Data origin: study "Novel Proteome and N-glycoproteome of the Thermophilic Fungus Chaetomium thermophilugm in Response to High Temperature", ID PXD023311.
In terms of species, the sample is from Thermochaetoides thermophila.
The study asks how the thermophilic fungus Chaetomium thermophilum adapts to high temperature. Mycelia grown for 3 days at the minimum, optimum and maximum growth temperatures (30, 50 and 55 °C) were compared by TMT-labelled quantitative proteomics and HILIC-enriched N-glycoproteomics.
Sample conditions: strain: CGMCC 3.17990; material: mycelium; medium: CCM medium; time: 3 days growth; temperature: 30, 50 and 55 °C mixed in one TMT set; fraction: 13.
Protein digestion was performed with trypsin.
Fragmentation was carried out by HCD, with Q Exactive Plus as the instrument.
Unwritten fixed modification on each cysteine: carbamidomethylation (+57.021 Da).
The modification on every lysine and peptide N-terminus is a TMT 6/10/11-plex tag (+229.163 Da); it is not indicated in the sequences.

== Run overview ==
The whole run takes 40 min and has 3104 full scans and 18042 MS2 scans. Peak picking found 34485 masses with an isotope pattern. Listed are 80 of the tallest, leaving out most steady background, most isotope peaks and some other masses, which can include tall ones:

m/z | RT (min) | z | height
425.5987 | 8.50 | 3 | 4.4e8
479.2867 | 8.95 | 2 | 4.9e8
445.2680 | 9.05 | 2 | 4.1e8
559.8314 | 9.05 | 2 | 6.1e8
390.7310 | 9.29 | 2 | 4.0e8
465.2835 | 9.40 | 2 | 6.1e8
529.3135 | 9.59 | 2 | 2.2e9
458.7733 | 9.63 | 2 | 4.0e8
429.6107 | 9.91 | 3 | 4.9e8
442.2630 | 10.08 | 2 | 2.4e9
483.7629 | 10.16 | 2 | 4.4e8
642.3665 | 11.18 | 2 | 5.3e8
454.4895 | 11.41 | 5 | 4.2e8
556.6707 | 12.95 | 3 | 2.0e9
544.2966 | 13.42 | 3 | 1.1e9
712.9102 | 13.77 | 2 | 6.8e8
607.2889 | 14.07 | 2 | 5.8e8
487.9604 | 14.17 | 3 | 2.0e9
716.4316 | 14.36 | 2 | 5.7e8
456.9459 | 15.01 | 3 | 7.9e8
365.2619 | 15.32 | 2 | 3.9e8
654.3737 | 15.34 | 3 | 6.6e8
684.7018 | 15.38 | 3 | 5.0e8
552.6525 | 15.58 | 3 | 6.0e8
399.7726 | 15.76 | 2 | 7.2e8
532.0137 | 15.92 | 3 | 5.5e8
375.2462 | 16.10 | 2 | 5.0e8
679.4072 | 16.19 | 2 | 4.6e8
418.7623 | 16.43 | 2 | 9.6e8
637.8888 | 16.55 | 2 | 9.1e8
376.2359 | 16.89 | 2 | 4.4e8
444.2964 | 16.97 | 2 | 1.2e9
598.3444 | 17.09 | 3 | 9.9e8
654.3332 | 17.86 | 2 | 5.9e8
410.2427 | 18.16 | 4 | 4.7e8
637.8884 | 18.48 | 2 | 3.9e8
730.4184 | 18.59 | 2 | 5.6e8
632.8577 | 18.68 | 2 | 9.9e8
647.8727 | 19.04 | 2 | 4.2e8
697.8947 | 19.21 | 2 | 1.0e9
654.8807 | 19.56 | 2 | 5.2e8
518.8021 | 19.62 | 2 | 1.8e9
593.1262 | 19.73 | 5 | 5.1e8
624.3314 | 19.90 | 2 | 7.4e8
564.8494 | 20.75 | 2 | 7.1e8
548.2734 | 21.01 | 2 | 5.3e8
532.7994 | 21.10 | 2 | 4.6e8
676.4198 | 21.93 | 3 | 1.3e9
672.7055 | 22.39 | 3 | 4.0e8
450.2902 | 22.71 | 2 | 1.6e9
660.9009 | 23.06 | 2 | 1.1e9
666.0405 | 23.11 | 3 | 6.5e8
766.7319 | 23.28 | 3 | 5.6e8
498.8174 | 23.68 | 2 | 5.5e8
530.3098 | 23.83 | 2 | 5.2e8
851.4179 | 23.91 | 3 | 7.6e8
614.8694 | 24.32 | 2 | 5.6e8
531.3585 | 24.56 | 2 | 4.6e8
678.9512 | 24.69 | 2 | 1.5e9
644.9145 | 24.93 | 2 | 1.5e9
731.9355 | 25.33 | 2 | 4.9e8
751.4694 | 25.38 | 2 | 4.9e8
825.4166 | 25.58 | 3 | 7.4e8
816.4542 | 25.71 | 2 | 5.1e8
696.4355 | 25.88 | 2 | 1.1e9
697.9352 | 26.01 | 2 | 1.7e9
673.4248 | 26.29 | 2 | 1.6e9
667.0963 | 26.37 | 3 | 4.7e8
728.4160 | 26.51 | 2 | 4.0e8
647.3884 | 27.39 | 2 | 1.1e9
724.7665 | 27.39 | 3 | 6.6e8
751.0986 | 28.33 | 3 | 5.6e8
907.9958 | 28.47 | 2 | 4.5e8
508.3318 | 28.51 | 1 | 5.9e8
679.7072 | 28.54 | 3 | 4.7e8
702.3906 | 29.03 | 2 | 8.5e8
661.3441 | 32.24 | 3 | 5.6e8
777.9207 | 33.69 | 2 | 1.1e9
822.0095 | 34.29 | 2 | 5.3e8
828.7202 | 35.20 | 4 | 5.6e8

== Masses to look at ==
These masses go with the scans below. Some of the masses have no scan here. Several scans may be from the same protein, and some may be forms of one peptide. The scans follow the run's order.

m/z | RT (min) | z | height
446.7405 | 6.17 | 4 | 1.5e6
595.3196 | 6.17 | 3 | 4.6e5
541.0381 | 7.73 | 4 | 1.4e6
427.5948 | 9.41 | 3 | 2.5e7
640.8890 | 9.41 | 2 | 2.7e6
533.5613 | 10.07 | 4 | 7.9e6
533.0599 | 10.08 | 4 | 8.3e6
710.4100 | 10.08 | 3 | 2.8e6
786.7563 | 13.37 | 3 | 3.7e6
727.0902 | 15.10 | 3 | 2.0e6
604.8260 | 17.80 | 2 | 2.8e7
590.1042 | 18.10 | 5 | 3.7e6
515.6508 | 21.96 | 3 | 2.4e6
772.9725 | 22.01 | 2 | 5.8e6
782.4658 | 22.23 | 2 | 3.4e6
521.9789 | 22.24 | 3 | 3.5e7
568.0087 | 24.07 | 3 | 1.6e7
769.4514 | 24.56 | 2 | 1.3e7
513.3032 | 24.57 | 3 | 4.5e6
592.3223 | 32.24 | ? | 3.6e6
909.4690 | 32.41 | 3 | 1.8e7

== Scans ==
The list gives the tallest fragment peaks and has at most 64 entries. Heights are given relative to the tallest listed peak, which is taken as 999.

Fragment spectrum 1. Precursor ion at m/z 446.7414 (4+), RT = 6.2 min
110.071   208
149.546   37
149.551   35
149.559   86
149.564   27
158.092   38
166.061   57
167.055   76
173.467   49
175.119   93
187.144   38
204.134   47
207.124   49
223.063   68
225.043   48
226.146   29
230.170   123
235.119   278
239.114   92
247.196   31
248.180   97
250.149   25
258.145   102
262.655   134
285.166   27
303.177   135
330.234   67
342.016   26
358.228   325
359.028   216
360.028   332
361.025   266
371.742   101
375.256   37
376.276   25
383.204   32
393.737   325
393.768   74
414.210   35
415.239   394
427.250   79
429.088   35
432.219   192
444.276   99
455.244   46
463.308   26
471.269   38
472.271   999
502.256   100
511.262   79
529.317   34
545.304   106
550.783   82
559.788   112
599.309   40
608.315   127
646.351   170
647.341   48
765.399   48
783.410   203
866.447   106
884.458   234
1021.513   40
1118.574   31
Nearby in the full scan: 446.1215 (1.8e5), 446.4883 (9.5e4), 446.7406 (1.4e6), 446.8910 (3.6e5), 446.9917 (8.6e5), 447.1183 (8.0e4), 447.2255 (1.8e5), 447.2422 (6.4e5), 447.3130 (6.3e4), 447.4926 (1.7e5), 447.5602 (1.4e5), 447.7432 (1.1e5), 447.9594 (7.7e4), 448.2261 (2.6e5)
Matched peaks: imm(H) 110.07; y1-NH3 158.09; y1 175.12; internal-PH-CO 207.12; intact tag 230.17; internal-PH 235.12; internal-HT 239.11; y3-H2O 285.17; y3 303.18; a1 330.23; b1 358.23; y7-H2O^2 383.20; y4-H2O 414.21; y4 432.22; a2 444.28; b2-NH3 455.24; b2 472.27; y9-H2O^2 502.26; y9^2 511.26; y5 545.30; y10-H2O^2 550.78; y10^2 559.79; y11-H2O^2 599.31; y11^2 608.32; y6 646.35; y7-H2O 765.40; y7 783.41; y8-H2O 866.45; y8 884.46; y9 1021.51; y10 1118.57
Suggested sequence: QNPPPHTHTLEAGR (confidence 0.99)
Source protein: LisH domain-containing protein (CTHT_0047260, G0S9V0, Chaetomium thermophilum)

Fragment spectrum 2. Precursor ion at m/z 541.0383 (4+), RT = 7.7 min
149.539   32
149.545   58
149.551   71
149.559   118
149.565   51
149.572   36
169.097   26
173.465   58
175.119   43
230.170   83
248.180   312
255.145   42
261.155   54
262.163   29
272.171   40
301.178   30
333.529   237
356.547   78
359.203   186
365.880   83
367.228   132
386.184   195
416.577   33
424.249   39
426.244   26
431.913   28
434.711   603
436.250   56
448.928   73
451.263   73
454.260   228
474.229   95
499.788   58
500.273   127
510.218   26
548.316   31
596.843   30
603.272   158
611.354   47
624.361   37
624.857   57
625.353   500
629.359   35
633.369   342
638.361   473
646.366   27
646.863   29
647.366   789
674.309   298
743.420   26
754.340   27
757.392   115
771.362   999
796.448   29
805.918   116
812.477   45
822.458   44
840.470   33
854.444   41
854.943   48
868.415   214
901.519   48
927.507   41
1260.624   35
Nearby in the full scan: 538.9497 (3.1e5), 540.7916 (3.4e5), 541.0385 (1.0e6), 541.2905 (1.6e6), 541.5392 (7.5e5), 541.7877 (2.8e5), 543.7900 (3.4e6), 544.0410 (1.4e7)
Matched peaks: internal-PA 169.10; y1 175.12; intact tag 230.17; y2-NH3 255.15; y2 272.17; b6^3 301.18; b7^3 333.53; y3 359.20; b8^3 365.88; b1 367.23; y7^2 386.18; b10^3 431.91; y8^2 434.71; b2-H2O 436.25; b6^2 451.26; b2 454.26; y4 474.23; b7^2 499.79; internal-PPAED 510.22; b8^2 548.32; b9^2 596.84; y5 603.27; b10-H2O^2 638.36; internal-PRPPPT 646.37; b10^2 647.37; y6 674.31; y7-NH3 754.34; y14^2 757.39; y7 771.36; y15^2 805.92; y16^2 854.44; y16^2 isotope 854.94; y8 868.42; b6 901.52; y12 1260.62
Suggested sequence: HSPPPRPPPTPPAEDSPR (confidence 0.99)
Source protein: Uncharacterized protein (CTHT_0022180, G0S413, Chaetomium thermophilum)

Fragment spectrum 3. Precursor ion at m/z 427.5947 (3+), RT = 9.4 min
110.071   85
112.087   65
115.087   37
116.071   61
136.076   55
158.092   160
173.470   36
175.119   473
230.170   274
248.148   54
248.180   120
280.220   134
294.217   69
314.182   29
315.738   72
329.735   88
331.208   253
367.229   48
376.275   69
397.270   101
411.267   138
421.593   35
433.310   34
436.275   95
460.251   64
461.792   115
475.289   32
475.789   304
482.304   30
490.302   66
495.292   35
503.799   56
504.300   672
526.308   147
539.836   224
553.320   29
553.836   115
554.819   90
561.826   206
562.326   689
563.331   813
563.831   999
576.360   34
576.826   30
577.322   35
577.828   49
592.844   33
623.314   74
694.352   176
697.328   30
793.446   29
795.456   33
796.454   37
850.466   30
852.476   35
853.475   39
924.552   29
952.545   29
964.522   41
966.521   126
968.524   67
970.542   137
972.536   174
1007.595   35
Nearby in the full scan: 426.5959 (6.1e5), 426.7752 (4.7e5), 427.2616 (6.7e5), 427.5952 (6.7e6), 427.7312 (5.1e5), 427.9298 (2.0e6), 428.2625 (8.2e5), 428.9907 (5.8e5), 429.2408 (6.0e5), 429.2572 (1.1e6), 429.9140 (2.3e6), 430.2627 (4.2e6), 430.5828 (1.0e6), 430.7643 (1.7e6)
Matched peaks: imm(R-NH3) 112.09; imm(Y) 136.08; y1-NH3 158.09; y1 175.12; intact tag 230.17; b1^2 294.22; y3-NH3 314.18; b2^2 329.74; y3 331.21; b3^2 411.27; parent-H2O^3 421.59; y4 460.25; b4^2 475.79; b5-H2O^2 495.29; b5^2 504.30; b6^2 553.84; y5 623.31; y6 694.35; b5 1007.60
Suggested sequence: KAYEGVR (confidence 0.99)
Source protein: Putative rho-GTPase-activating protein (CTHT_0029220, G0S834, Chaetomium thermophilum)

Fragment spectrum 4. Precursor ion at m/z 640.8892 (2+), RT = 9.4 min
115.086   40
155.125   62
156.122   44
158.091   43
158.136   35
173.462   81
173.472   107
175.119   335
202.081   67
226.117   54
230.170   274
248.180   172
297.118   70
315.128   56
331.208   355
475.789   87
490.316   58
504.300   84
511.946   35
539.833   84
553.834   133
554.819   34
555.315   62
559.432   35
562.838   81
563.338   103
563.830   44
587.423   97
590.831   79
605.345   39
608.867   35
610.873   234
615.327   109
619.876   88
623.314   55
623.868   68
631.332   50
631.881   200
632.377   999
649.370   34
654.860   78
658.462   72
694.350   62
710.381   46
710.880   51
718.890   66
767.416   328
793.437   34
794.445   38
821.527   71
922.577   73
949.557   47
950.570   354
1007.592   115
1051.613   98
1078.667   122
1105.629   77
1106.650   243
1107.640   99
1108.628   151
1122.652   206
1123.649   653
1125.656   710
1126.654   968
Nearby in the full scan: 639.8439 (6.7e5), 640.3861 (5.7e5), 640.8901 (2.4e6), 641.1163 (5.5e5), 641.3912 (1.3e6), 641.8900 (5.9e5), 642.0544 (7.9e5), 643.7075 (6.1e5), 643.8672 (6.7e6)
The same neutral mass as scan 3, at another charge and at about the same time. Recurring here: scan 3's b4^2, b5, b5^2, b6^2, y1, y3, y5 and y6.
Matched peaks: y1-NH3 158.09; y1 175.12; intact tag 230.17; y3 331.21; b4^2 475.79; b5^2 504.30; b6^2 553.83; a1 559.43; b1 587.42; y5 623.31; parent-H2O^2 631.88; parent-NH3^2 632.38; b2 658.46; y6 694.35; b3 821.53; a4 922.58; b4 950.57; b5 1007.59; a6 1078.67; b6 1106.65
Suggested sequence: KAYEGVR (confidence 0.99)
Source protein: Putative rho-GTPase-activating protein (CTHT_0029220, G0S834, Chaetomium thermophilum)

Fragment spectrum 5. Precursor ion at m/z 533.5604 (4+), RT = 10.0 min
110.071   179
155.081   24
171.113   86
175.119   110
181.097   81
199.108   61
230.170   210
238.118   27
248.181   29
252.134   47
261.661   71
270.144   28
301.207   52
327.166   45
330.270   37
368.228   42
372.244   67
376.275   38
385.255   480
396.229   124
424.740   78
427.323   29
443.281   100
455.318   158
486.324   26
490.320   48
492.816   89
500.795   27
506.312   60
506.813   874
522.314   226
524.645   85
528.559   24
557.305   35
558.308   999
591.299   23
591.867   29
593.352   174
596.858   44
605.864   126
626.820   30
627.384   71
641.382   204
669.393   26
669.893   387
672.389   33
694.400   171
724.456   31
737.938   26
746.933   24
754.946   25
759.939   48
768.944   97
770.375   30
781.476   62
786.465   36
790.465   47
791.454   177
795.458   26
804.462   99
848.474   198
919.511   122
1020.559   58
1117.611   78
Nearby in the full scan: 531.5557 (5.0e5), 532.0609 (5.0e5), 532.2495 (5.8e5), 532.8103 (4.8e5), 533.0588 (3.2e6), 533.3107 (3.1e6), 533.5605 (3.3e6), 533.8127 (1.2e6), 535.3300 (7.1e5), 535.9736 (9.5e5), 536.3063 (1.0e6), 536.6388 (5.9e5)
Matched peaks: imm(H) 110.07; internal-GP 155.08; internal-PT-CO 171.11; y1 175.12; internal-PT-H2O 181.10; internal-PT 199.11; intact tag 230.17; internal-PTA-H2O 252.13; y4^2 261.66; internal-PTA 270.14; b1 301.21; internal-PTAG 327.17; y3-NH3 368.23; b2 372.24; y3 385.26; y7^2 396.23; y8^2 424.74; internal-PK-CO 427.32; b3 443.28; internal-PK 455.32; b6^2 506.81; y4 522.31; y13^3 524.65; parent-H2O^4 528.56; b4 558.31; y5 593.35; b8-H2O^2 596.86; b8^2 605.86; b9^2 641.38; b10^2 669.89; y6 694.40; internal-PKPTA 724.46; y12^2 737.94; b12-H2O^2 759.94; b12^2 768.94; internal-PKPTAG 781.48; y13^2 786.47; y7 791.45; b13-H2O^2 795.46; b13^2 804.46; y8 848.47; y9 919.51; y10 1020.56; y11 1117.61
Suggested sequence: AAADPKPTAGPTAHPLR via the M+2 peak (confidence 0.99)
Source protein: Translation initiation factor (CTHT_0065560, G0SG98, Chaetomium thermophilum)

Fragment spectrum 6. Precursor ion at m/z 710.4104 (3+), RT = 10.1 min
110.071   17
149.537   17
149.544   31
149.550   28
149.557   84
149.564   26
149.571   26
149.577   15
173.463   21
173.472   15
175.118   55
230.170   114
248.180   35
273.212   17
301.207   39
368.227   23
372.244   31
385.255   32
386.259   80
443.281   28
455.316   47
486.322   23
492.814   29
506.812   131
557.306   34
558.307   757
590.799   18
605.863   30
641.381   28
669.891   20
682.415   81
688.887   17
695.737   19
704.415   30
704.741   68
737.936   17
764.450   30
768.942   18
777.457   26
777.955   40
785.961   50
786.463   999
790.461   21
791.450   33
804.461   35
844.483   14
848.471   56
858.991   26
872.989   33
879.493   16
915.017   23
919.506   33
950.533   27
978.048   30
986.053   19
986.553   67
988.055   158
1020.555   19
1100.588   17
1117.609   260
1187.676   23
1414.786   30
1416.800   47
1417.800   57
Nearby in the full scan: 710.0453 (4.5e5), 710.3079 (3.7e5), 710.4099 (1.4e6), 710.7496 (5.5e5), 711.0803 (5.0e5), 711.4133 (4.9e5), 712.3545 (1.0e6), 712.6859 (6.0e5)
Matched peaks: imm(H) 110.07; y1 175.12; intact tag 230.17; a1 273.21; b1 301.21; y3-NH3 368.23; b2 372.24; y3 385.26; b3 443.28; internal-PK 455.32; b6^2 506.81; b4 558.31; b8^2 605.86; b9^2 641.38; b10^2 669.89; parent-NH3^3 704.74; y12^2 737.94; b12^2 768.94; y13-H2O^2 777.46; y13-NH3^2 777.96; y13^2 786.46; y7 791.45; b13^2 804.46; y8 848.47; b14^2 872.99; y15^2 879.49; y16^2 915.02; y9 919.51; b16^2 978.05; y10 1020.56; y11-NH3 1100.59; y11 1117.61
Suggested sequence: AAADPKPTAGPTAHPLR (confidence 0.99)
Source protein: Translation initiation factor (CTHT_0065560, G0SG98, Chaetomium thermophilum)

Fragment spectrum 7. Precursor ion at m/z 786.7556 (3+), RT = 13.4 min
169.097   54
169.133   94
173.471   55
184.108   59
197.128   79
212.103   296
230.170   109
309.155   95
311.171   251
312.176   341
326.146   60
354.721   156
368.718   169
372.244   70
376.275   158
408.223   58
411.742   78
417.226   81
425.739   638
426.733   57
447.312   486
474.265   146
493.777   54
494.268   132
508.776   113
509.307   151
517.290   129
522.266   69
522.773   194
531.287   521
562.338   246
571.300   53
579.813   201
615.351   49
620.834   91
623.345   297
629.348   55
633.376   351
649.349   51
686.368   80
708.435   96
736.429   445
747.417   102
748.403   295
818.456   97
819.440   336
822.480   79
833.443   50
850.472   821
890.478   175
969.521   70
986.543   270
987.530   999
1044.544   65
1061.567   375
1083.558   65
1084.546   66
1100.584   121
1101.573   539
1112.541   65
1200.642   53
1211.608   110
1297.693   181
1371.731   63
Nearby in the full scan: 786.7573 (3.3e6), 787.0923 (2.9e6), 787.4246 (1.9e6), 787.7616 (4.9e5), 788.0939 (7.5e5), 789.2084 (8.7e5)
Matched peaks: internal-PA 169.10; internal-PV-CO 169.13; internal-NP-CO 184.11; internal-PV 197.13; internal-NP 212.10; intact tag 230.17; internal-PNP 309.16; internal-NPV 311.17; b4^2 312.18; internal-NPN 326.15; b5^2 368.72; b2 372.24; y1 376.28; internal-PNPV 408.22; b6-NH3^2 417.23; b6^2 425.74; y2 447.31; b7^2 474.27; y8^2 494.27; b3 509.31; internal-PNPVN 522.27; b8-NH3^2 522.77; b8^2 531.29; y3 562.34; b9-NH3^2 571.30; b9^2 579.81; b10-NH3^2 620.83; b4 623.35; b10^2 629.35; y4 633.38; y11^2 649.35; b11^2 686.37; a5 708.44; b5 736.43; y5 748.40; y6 819.44; a6 822.48; b6-NH3 833.44; b6 850.47; y7 890.48; y8-H2O 969.52; y8 987.53; b8-NH3 1044.54; b8 1061.57; y9-H2O 1083.56; y9-NH3 1084.55; y9 1101.57; y10 1200.64; y11 1297.69; b11 1371.73
Suggested sequence: AAHNINPNPVNPAAN(+0.98)ADAK (confidence 0.99)
Source protein: Uncharacterized protein (CTHT_0011220, G0S0U0, Chaetomium thermophilum)

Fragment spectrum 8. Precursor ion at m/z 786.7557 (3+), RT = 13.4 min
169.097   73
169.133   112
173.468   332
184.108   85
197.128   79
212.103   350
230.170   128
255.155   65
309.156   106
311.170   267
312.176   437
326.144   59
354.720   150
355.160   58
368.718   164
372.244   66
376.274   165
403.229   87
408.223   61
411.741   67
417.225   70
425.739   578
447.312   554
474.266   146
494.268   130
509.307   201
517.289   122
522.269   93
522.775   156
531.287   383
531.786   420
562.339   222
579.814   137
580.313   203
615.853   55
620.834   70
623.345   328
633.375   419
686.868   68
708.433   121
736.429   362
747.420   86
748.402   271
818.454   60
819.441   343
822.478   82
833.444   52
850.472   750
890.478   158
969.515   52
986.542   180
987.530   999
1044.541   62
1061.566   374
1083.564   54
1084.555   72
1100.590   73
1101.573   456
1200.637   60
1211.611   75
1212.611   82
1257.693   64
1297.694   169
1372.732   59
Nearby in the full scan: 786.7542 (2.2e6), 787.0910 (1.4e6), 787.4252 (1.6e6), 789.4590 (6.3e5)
The same precursor as scan 7 and at about the same time. Shared peaks include that scan's y5, y6, y7, y8, y8^2, y9, y10 and y11.
Matched peaks: internal-PA 169.10; internal-PV-CO 169.13; internal-NP-CO 184.11; internal-PV 197.13; internal-NP 212.10; intact tag 230.17; b3^2 255.16; internal-PNP 309.16; internal-NPV 311.17; b4^2 312.18; internal-NPN 326.14; internal-PAAN(+0.98) 355.16; b5^2 368.72; b2 372.24; y1 376.27; internal-PNPV 408.22; b6-NH3^2 417.23; b6^2 425.74; y2 447.31; b7^2 474.27; y8^2 494.27; b3 509.31; internal-PNPVN 522.27; b8-NH3^2 522.78; b8^2 531.29; b8^2 isotope 531.79; y3 562.34; b9^2 579.81; b10-NH3^2 620.83; b4 623.35; y4 633.38; a5 708.43; b5 736.43; y5 748.40; y6 819.44; a6 822.48; b6-NH3 833.44; b6 850.47; y7 890.48; y8-H2O 969.52; y8 987.53; b8-NH3 1044.54; b8 1061.57; y9-H2O 1083.56; y9-NH3 1084.56; y9 1101.57; y10 1200.64; b10 1257.69; y11 1297.69
Suggested sequence: AAHNINPNPVNPAAN(+0.98)ADAK (confidence 0.99)
Source protein: Uncharacterized protein (CTHT_0011220, G0S0U0, Chaetomium thermophilum)

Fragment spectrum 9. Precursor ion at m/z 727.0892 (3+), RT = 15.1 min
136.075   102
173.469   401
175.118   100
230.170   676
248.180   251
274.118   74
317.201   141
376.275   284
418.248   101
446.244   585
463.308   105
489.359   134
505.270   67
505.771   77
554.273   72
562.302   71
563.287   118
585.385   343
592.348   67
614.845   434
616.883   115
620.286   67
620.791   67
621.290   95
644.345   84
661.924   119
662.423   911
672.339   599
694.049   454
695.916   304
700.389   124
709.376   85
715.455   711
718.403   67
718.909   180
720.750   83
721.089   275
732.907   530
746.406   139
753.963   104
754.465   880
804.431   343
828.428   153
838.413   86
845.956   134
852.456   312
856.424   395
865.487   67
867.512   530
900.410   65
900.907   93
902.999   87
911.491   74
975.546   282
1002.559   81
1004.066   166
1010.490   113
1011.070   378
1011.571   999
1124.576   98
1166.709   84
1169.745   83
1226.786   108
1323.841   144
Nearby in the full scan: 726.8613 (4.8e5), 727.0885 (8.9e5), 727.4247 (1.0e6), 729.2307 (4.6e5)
Matched peaks: intact tag 230.17; b1 317.20; y1 376.28; a2 418.25; b2 446.24; y2 489.36; y6^2 585.39; a4 644.35; y8^2 662.42; b4 672.34; y4 715.46; parent-H2O^3 721.09; b10^2 732.91; y10^2 754.47; a6 828.43; b6-H2O 838.41; b12^2 845.96; b6 856.42; y12^2 867.51; b8 1010.49; y7 1226.79; y8 1323.84
Suggested sequence: SEPEPSPGPKPELK (confidence 0.99)
Source protein: Uncharacterized protein (CTHT_0022180, G0S413, Chaetomium thermophilum)

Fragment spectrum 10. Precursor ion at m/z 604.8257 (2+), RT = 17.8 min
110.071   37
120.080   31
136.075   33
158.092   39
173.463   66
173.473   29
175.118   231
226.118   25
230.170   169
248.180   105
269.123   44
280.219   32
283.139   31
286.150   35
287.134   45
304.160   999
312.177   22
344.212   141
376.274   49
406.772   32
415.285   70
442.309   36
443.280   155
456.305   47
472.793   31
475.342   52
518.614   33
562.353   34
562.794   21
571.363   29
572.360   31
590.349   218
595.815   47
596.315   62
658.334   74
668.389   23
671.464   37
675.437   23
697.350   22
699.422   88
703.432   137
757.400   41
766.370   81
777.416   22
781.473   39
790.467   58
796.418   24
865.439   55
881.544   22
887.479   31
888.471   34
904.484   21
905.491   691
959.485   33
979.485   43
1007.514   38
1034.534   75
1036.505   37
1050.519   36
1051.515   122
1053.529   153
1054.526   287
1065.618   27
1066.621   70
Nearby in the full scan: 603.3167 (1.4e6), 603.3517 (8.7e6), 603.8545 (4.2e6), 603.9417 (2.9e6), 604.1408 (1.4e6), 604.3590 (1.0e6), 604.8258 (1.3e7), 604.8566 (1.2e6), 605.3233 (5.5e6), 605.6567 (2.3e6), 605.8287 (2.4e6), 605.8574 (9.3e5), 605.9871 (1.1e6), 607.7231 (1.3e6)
Matched peaks: imm(F) 120.08; y1-NH3 158.09; y1 175.12; intact tag 230.17; y2-H2O 286.15; y2-NH3 287.13; y2 304.16; b1 344.21; a2 415.29; b2 443.28; a3 562.35; b3 590.35; parent-H2O^2 595.82; parent-NH3^2 596.32; a4 675.44; b4 703.43; y6 766.37; b5 790.47; y7 865.44; b6-H2O 887.48; b6-NH3 888.47; b6 905.49; b7 1034.53
Suggested sequence: NVFISDER (confidence 0.99)
Source protein: Uncharacterized protein (CTHT_0036840, G0S7M3, Chaetomium thermophilum)

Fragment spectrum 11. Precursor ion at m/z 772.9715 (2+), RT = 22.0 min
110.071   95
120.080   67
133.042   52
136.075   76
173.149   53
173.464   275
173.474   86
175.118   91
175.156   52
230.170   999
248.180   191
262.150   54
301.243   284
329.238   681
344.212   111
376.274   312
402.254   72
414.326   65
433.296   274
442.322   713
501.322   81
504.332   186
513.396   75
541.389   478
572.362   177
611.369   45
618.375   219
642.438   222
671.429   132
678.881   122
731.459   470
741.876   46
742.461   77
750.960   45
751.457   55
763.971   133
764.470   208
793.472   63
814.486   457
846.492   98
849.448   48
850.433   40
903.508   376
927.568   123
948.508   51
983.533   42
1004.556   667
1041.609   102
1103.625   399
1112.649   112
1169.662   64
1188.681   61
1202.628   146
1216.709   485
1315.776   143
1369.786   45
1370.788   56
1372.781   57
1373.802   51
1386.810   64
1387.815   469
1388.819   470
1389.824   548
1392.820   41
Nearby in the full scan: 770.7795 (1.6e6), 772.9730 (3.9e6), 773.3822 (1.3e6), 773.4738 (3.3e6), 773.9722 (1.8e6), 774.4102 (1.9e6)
Matched peaks: intact tag 230.17; a1 301.24; b1 329.24; y1 376.27; a2 414.33; y2 433.30; b2 442.32; y3 504.33; a3 513.40; b3 541.39; y4 618.38; b4 642.44; y5 731.46; parent-H2O^2 763.97; parent-H2O^2 isotope 764.47; b6 814.49; y6 846.49; y7 903.51; b7 927.57; y8 1004.56; b8 1041.61; y9 1103.63; b9 1112.65; b10 1169.66; y10 1216.71
Suggested sequence: VLVTGDLNAGK (confidence 0.99)
Source protein: Transmembrane GTPase-like protein (CTHT_0026580, G0S6K9, Chaetomium thermophilum)

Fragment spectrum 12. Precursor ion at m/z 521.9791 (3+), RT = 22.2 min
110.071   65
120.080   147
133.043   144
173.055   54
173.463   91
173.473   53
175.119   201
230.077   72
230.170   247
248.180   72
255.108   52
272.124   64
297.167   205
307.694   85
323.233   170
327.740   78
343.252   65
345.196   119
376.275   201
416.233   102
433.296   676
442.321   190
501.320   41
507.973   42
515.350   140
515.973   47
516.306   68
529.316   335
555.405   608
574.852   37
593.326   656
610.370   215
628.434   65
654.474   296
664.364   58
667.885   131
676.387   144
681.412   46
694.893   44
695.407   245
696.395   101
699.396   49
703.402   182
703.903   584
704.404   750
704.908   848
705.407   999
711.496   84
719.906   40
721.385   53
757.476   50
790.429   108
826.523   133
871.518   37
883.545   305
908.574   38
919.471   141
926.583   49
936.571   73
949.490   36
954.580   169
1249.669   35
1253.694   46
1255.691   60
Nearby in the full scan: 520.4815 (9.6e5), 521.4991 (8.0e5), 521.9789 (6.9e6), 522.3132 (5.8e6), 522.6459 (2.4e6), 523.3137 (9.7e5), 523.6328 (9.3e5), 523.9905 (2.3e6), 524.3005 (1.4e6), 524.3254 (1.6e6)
Matched peaks: imm(F) 120.08; y1 175.12; intact tag 230.17; y3^2 323.23; b1 345.20; b2 416.23; a3 501.32; y2-NH3 515.35; parent-H2O^3 515.97; parent-NH3^3 516.31; b3 529.32; y7^2 574.85; y8^2 610.37; y3-NH3 628.43; b4 676.39; b8^2 695.41; y4-NH3 757.48; b5 790.43; y5-NH3 871.52; b6 919.47
Suggested sequence: DAIFNELKR (confidence 0.99)
Source protein: Putative rho-GTPase-activating protein (CTHT_0029220, G0S834, Chaetomium thermophilum)

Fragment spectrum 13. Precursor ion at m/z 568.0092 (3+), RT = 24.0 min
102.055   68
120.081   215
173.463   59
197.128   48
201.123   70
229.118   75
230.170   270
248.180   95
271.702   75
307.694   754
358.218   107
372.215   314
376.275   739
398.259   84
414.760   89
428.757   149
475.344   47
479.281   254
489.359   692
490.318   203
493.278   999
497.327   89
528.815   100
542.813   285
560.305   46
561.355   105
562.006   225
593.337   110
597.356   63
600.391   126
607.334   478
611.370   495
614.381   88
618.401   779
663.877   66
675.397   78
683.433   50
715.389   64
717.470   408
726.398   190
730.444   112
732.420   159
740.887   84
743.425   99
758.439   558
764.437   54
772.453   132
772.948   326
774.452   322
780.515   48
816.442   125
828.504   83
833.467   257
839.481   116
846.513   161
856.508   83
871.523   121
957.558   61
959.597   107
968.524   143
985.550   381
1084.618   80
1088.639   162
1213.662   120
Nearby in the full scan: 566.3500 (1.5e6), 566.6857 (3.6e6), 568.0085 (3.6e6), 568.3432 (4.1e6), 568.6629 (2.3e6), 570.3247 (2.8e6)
Matched peaks: imm(E) 102.06; internal-LD-CO 201.12; internal-LD 229.12; intact tag 230.17; b3^2 307.69; b4^2 372.22; y1 376.28; b5^2 428.76; y2 489.36; b6^2 493.28; b7^2 542.81; parent-H2O^3 562.01; y8-H2O^2 593.34; b3-NH3 597.36; y3-H2O 600.39; b8^2 607.33; b3 614.38; y3 618.40; b9^2 663.88; y4 717.47; b4-NH3 726.40; b4 743.43; y5-H2O 828.50; b5-NH3 839.48; y5 846.51; b5 856.51; a6 957.56; y6 959.60; b6-NH3 968.52; b6 985.55; b7 1084.62; y7 1088.64; b8 1213.66
Suggested sequence: RLDELEVELK (confidence 0.99)
Source protein: Putative GATA zinc finger protein (CTHT_0039030, G0S3V6, Chaetomium thermophilum)

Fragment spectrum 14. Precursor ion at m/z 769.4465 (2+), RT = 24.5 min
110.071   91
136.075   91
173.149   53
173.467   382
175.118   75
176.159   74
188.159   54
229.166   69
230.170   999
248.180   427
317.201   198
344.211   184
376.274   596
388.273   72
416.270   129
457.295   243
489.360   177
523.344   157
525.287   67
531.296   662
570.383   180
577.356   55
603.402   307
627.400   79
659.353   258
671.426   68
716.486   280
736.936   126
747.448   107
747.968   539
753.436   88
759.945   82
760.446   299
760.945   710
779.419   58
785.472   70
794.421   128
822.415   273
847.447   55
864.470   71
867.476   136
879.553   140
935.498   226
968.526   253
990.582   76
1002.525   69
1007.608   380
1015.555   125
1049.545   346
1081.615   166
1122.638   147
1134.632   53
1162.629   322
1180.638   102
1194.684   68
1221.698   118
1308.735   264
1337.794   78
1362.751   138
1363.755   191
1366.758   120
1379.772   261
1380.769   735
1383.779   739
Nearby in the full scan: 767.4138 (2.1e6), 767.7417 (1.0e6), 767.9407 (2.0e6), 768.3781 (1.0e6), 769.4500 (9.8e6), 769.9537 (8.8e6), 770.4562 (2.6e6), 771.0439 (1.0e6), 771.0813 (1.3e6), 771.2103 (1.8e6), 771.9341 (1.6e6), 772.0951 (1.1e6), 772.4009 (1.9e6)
Matched peaks: imm(Y) 136.08; intact tag 230.17; b1 317.20; y1 376.27; a2 388.27; b2 416.27; y2 489.36; b3 531.30; y3 603.40; b4 659.35; y4 716.49; parent-H2O^2 760.45; parent-NH3^2 760.95; a5 794.42; b5 822.42; y5 879.55; b6 935.50; y6-NH3 990.58; y6 1007.61; b7 1049.55; y7 1122.64; a8 1134.63; b8 1162.63; y8 1221.70
Suggested sequence: SVDQYLNIK (confidence 0.90)
Source protein: LSM complex subunit LSm2 (CTHT_0003570, G0RZN3, Chaetomium thermophilum)
Probable co-eluting peptide: NLLTNTEFK (2+), giving b2 457.30; y2 523.34; b3 570.38; b4 671.43; y4 753.44; b5 785.47; y5 867.48; y6 968.53; b7 1015.56; y8 1194.68

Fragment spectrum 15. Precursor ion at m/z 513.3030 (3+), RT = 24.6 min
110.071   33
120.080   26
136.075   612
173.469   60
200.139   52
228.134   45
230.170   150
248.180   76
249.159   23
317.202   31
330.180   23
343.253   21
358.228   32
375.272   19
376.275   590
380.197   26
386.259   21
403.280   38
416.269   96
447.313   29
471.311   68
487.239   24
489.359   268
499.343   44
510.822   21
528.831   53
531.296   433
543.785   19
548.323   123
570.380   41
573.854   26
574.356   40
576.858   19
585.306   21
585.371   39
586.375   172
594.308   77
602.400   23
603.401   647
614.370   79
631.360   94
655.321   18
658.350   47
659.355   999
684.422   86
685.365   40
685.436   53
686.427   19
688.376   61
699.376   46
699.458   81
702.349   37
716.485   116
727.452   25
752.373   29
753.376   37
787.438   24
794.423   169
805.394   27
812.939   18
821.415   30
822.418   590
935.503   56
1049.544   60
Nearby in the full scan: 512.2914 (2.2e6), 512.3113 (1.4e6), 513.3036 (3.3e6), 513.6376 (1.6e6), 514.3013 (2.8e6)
The same neutral mass as scan 14, in a different charge state and at about the same time. The peaks in common include scan 14's b4, b5, b6, b7, y1, y2, y3 and y4.
Matched peaks: imm(Y) 136.08; internal-LN-CO 200.14; internal-LN 228.13; intact tag 230.17; b1 317.20; y1 376.28; b2 416.27; y2 489.36; b3 531.30; y3-NH3 586.38; y3 603.40; a4 631.36; b4 659.36; y4-NH3 699.46; y4 716.49; a5 794.42; b5-NH3 805.39; b5 822.42; b6 935.50; b7 1049.54
Suggested sequence: SVDQYLNIK (confidence 0.99)
Source protein: LSM complex subunit LSm2 (CTHT_0003570, G0RZN3, Chaetomium thermophilum)

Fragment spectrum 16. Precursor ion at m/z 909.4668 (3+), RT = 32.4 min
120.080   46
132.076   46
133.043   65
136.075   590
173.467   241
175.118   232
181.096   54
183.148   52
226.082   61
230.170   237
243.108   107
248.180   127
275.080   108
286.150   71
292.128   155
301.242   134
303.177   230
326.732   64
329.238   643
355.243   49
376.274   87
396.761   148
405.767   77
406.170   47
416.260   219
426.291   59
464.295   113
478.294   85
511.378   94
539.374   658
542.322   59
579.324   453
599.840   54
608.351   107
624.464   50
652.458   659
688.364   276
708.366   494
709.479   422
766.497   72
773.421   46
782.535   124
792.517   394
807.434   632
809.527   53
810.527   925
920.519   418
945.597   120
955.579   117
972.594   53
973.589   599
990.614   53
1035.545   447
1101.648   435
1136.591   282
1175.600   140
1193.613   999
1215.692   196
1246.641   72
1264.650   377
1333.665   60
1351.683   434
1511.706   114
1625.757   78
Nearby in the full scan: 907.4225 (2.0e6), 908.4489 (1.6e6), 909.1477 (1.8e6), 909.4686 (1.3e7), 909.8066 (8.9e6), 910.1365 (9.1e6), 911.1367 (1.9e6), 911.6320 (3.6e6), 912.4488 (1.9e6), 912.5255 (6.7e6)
Matched peaks: imm(C(cam)) 133.04; imm(Y) 136.08; y1 175.12; intact tag 230.17; internal-QN 243.11; internal-NC 275.08; y2-NH3 286.15; internal-YQ 292.13; a1 301.24; y2 303.18; b1 329.24; internal-YQN 406.17; y3 416.26; b2 426.29; a3 511.38; b3 539.37; y4 579.32; a4 624.46; b4 652.46; y5 708.37; b5 709.48; a6 782.54; b6-H2O 792.52; y6 807.43; b6 810.53; y7 920.52; a7 945.60; b7-H2O 955.58; b7 973.59; y8 1035.55; b8 1101.65; y9 1136.59; y10-H2O 1175.60; y10 1193.61; b9 1215.69; y11-H2O 1246.64; y11 1264.65; y12-H2O 1333.67; y12 1351.68; y13 1511.71; y14 1625.76
Suggested sequence: VPILGTYQNCSAGTDIVEYIQR (confidence 0.99)
Source protein: Putative rho-GTPase-activating protein (CTHT_0029220, G0S834, Chaetomium thermophilum)

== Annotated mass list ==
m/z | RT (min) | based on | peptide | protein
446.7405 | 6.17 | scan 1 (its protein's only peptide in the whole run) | QNPPPHTHTLEAGR | LisH domain-containing protein (G0S9V0) (rests on one peptide)
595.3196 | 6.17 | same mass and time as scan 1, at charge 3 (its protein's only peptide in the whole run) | QNPPPHTHTLEAGR | LisH domain-containing protein (G0S9V0) (rests on one peptide)
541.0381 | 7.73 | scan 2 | HSPPPRPPPTPPAEDSPR | Uncharacterized protein (G0S413)
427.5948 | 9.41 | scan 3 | KAYEGVR | Putative rho-GTPase-activating protein (G0S834)
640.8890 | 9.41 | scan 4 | KAYEGVR | Putative rho-GTPase-activating protein (G0S834)
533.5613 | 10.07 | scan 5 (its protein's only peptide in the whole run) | AAADPKPTAGPTAHPLR via the M+2 peak | Translation initiation factor (G0SG98) (rests on one peptide)
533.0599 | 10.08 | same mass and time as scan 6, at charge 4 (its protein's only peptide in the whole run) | AAADPKPTAGPTAHPLR | Translation initiation factor (G0SG98) (rests on one peptide)
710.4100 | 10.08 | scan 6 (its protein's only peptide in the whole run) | AAADPKPTAGPTAHPLR | Translation initiation factor (G0SG98) (rests on one peptide)
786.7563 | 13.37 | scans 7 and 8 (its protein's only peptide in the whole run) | AAHNINPNPVNPAAN(+0.98)ADAK | Uncharacterized protein (G0S0U0) (rests on one peptide)
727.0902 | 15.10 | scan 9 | SEPEPSPGPKPELK | Uncharacterized protein (G0S413)
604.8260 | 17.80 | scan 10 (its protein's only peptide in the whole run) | NVFISDER | Uncharacterized protein (G0S7M3) (rests on one peptide)
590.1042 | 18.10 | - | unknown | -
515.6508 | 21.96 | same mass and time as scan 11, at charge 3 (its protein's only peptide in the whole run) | VLVTGDLNAGK | Transmembrane GTPase-like protein (G0S6K9) (rests on one peptide)
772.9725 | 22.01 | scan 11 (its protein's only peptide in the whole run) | VLVTGDLNAGK | Transmembrane GTPase-like protein (G0S6K9) (rests on one peptide)
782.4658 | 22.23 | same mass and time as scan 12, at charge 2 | DAIFNELKR | Putative rho-GTPase-activating protein (G0S834)
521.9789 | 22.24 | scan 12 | DAIFNELKR | Putative rho-GTPase-activating protein (G0S834)
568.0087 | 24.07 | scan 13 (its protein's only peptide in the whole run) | RLDELEVELK | Putative GATA zinc finger protein (G0S3V6) (rests on one peptide)
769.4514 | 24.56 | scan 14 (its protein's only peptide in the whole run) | SVDQYLNIK | LSM complex subunit LSm2 (G0RZN3) (rests on one peptide)
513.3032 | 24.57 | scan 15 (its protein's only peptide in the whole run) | SVDQYLNIK | LSM complex subunit LSm2 (G0RZN3) (rests on one peptide)
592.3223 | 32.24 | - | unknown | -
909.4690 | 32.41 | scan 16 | VPILGTYQNCSAGTDIVEYIQR | Putative rho-GTPase-activating protein (G0S834)

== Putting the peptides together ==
- Scans 2 and 9: 2 peptides of Uncharacterized protein (CTHT_0022180, G0S413, Chaetomium thermophilum). These scans cover residues 154-171 and 263-276 of its 1286 residues.
- Scans 3, 4, 12 and 16: 3 peptides of Putative rho-GTPase-activating protein (CTHT_0029220, G0S834, Chaetomium thermophilum). These scans cover residues 76-82, 222-243 and 657-665 of its 899 residues.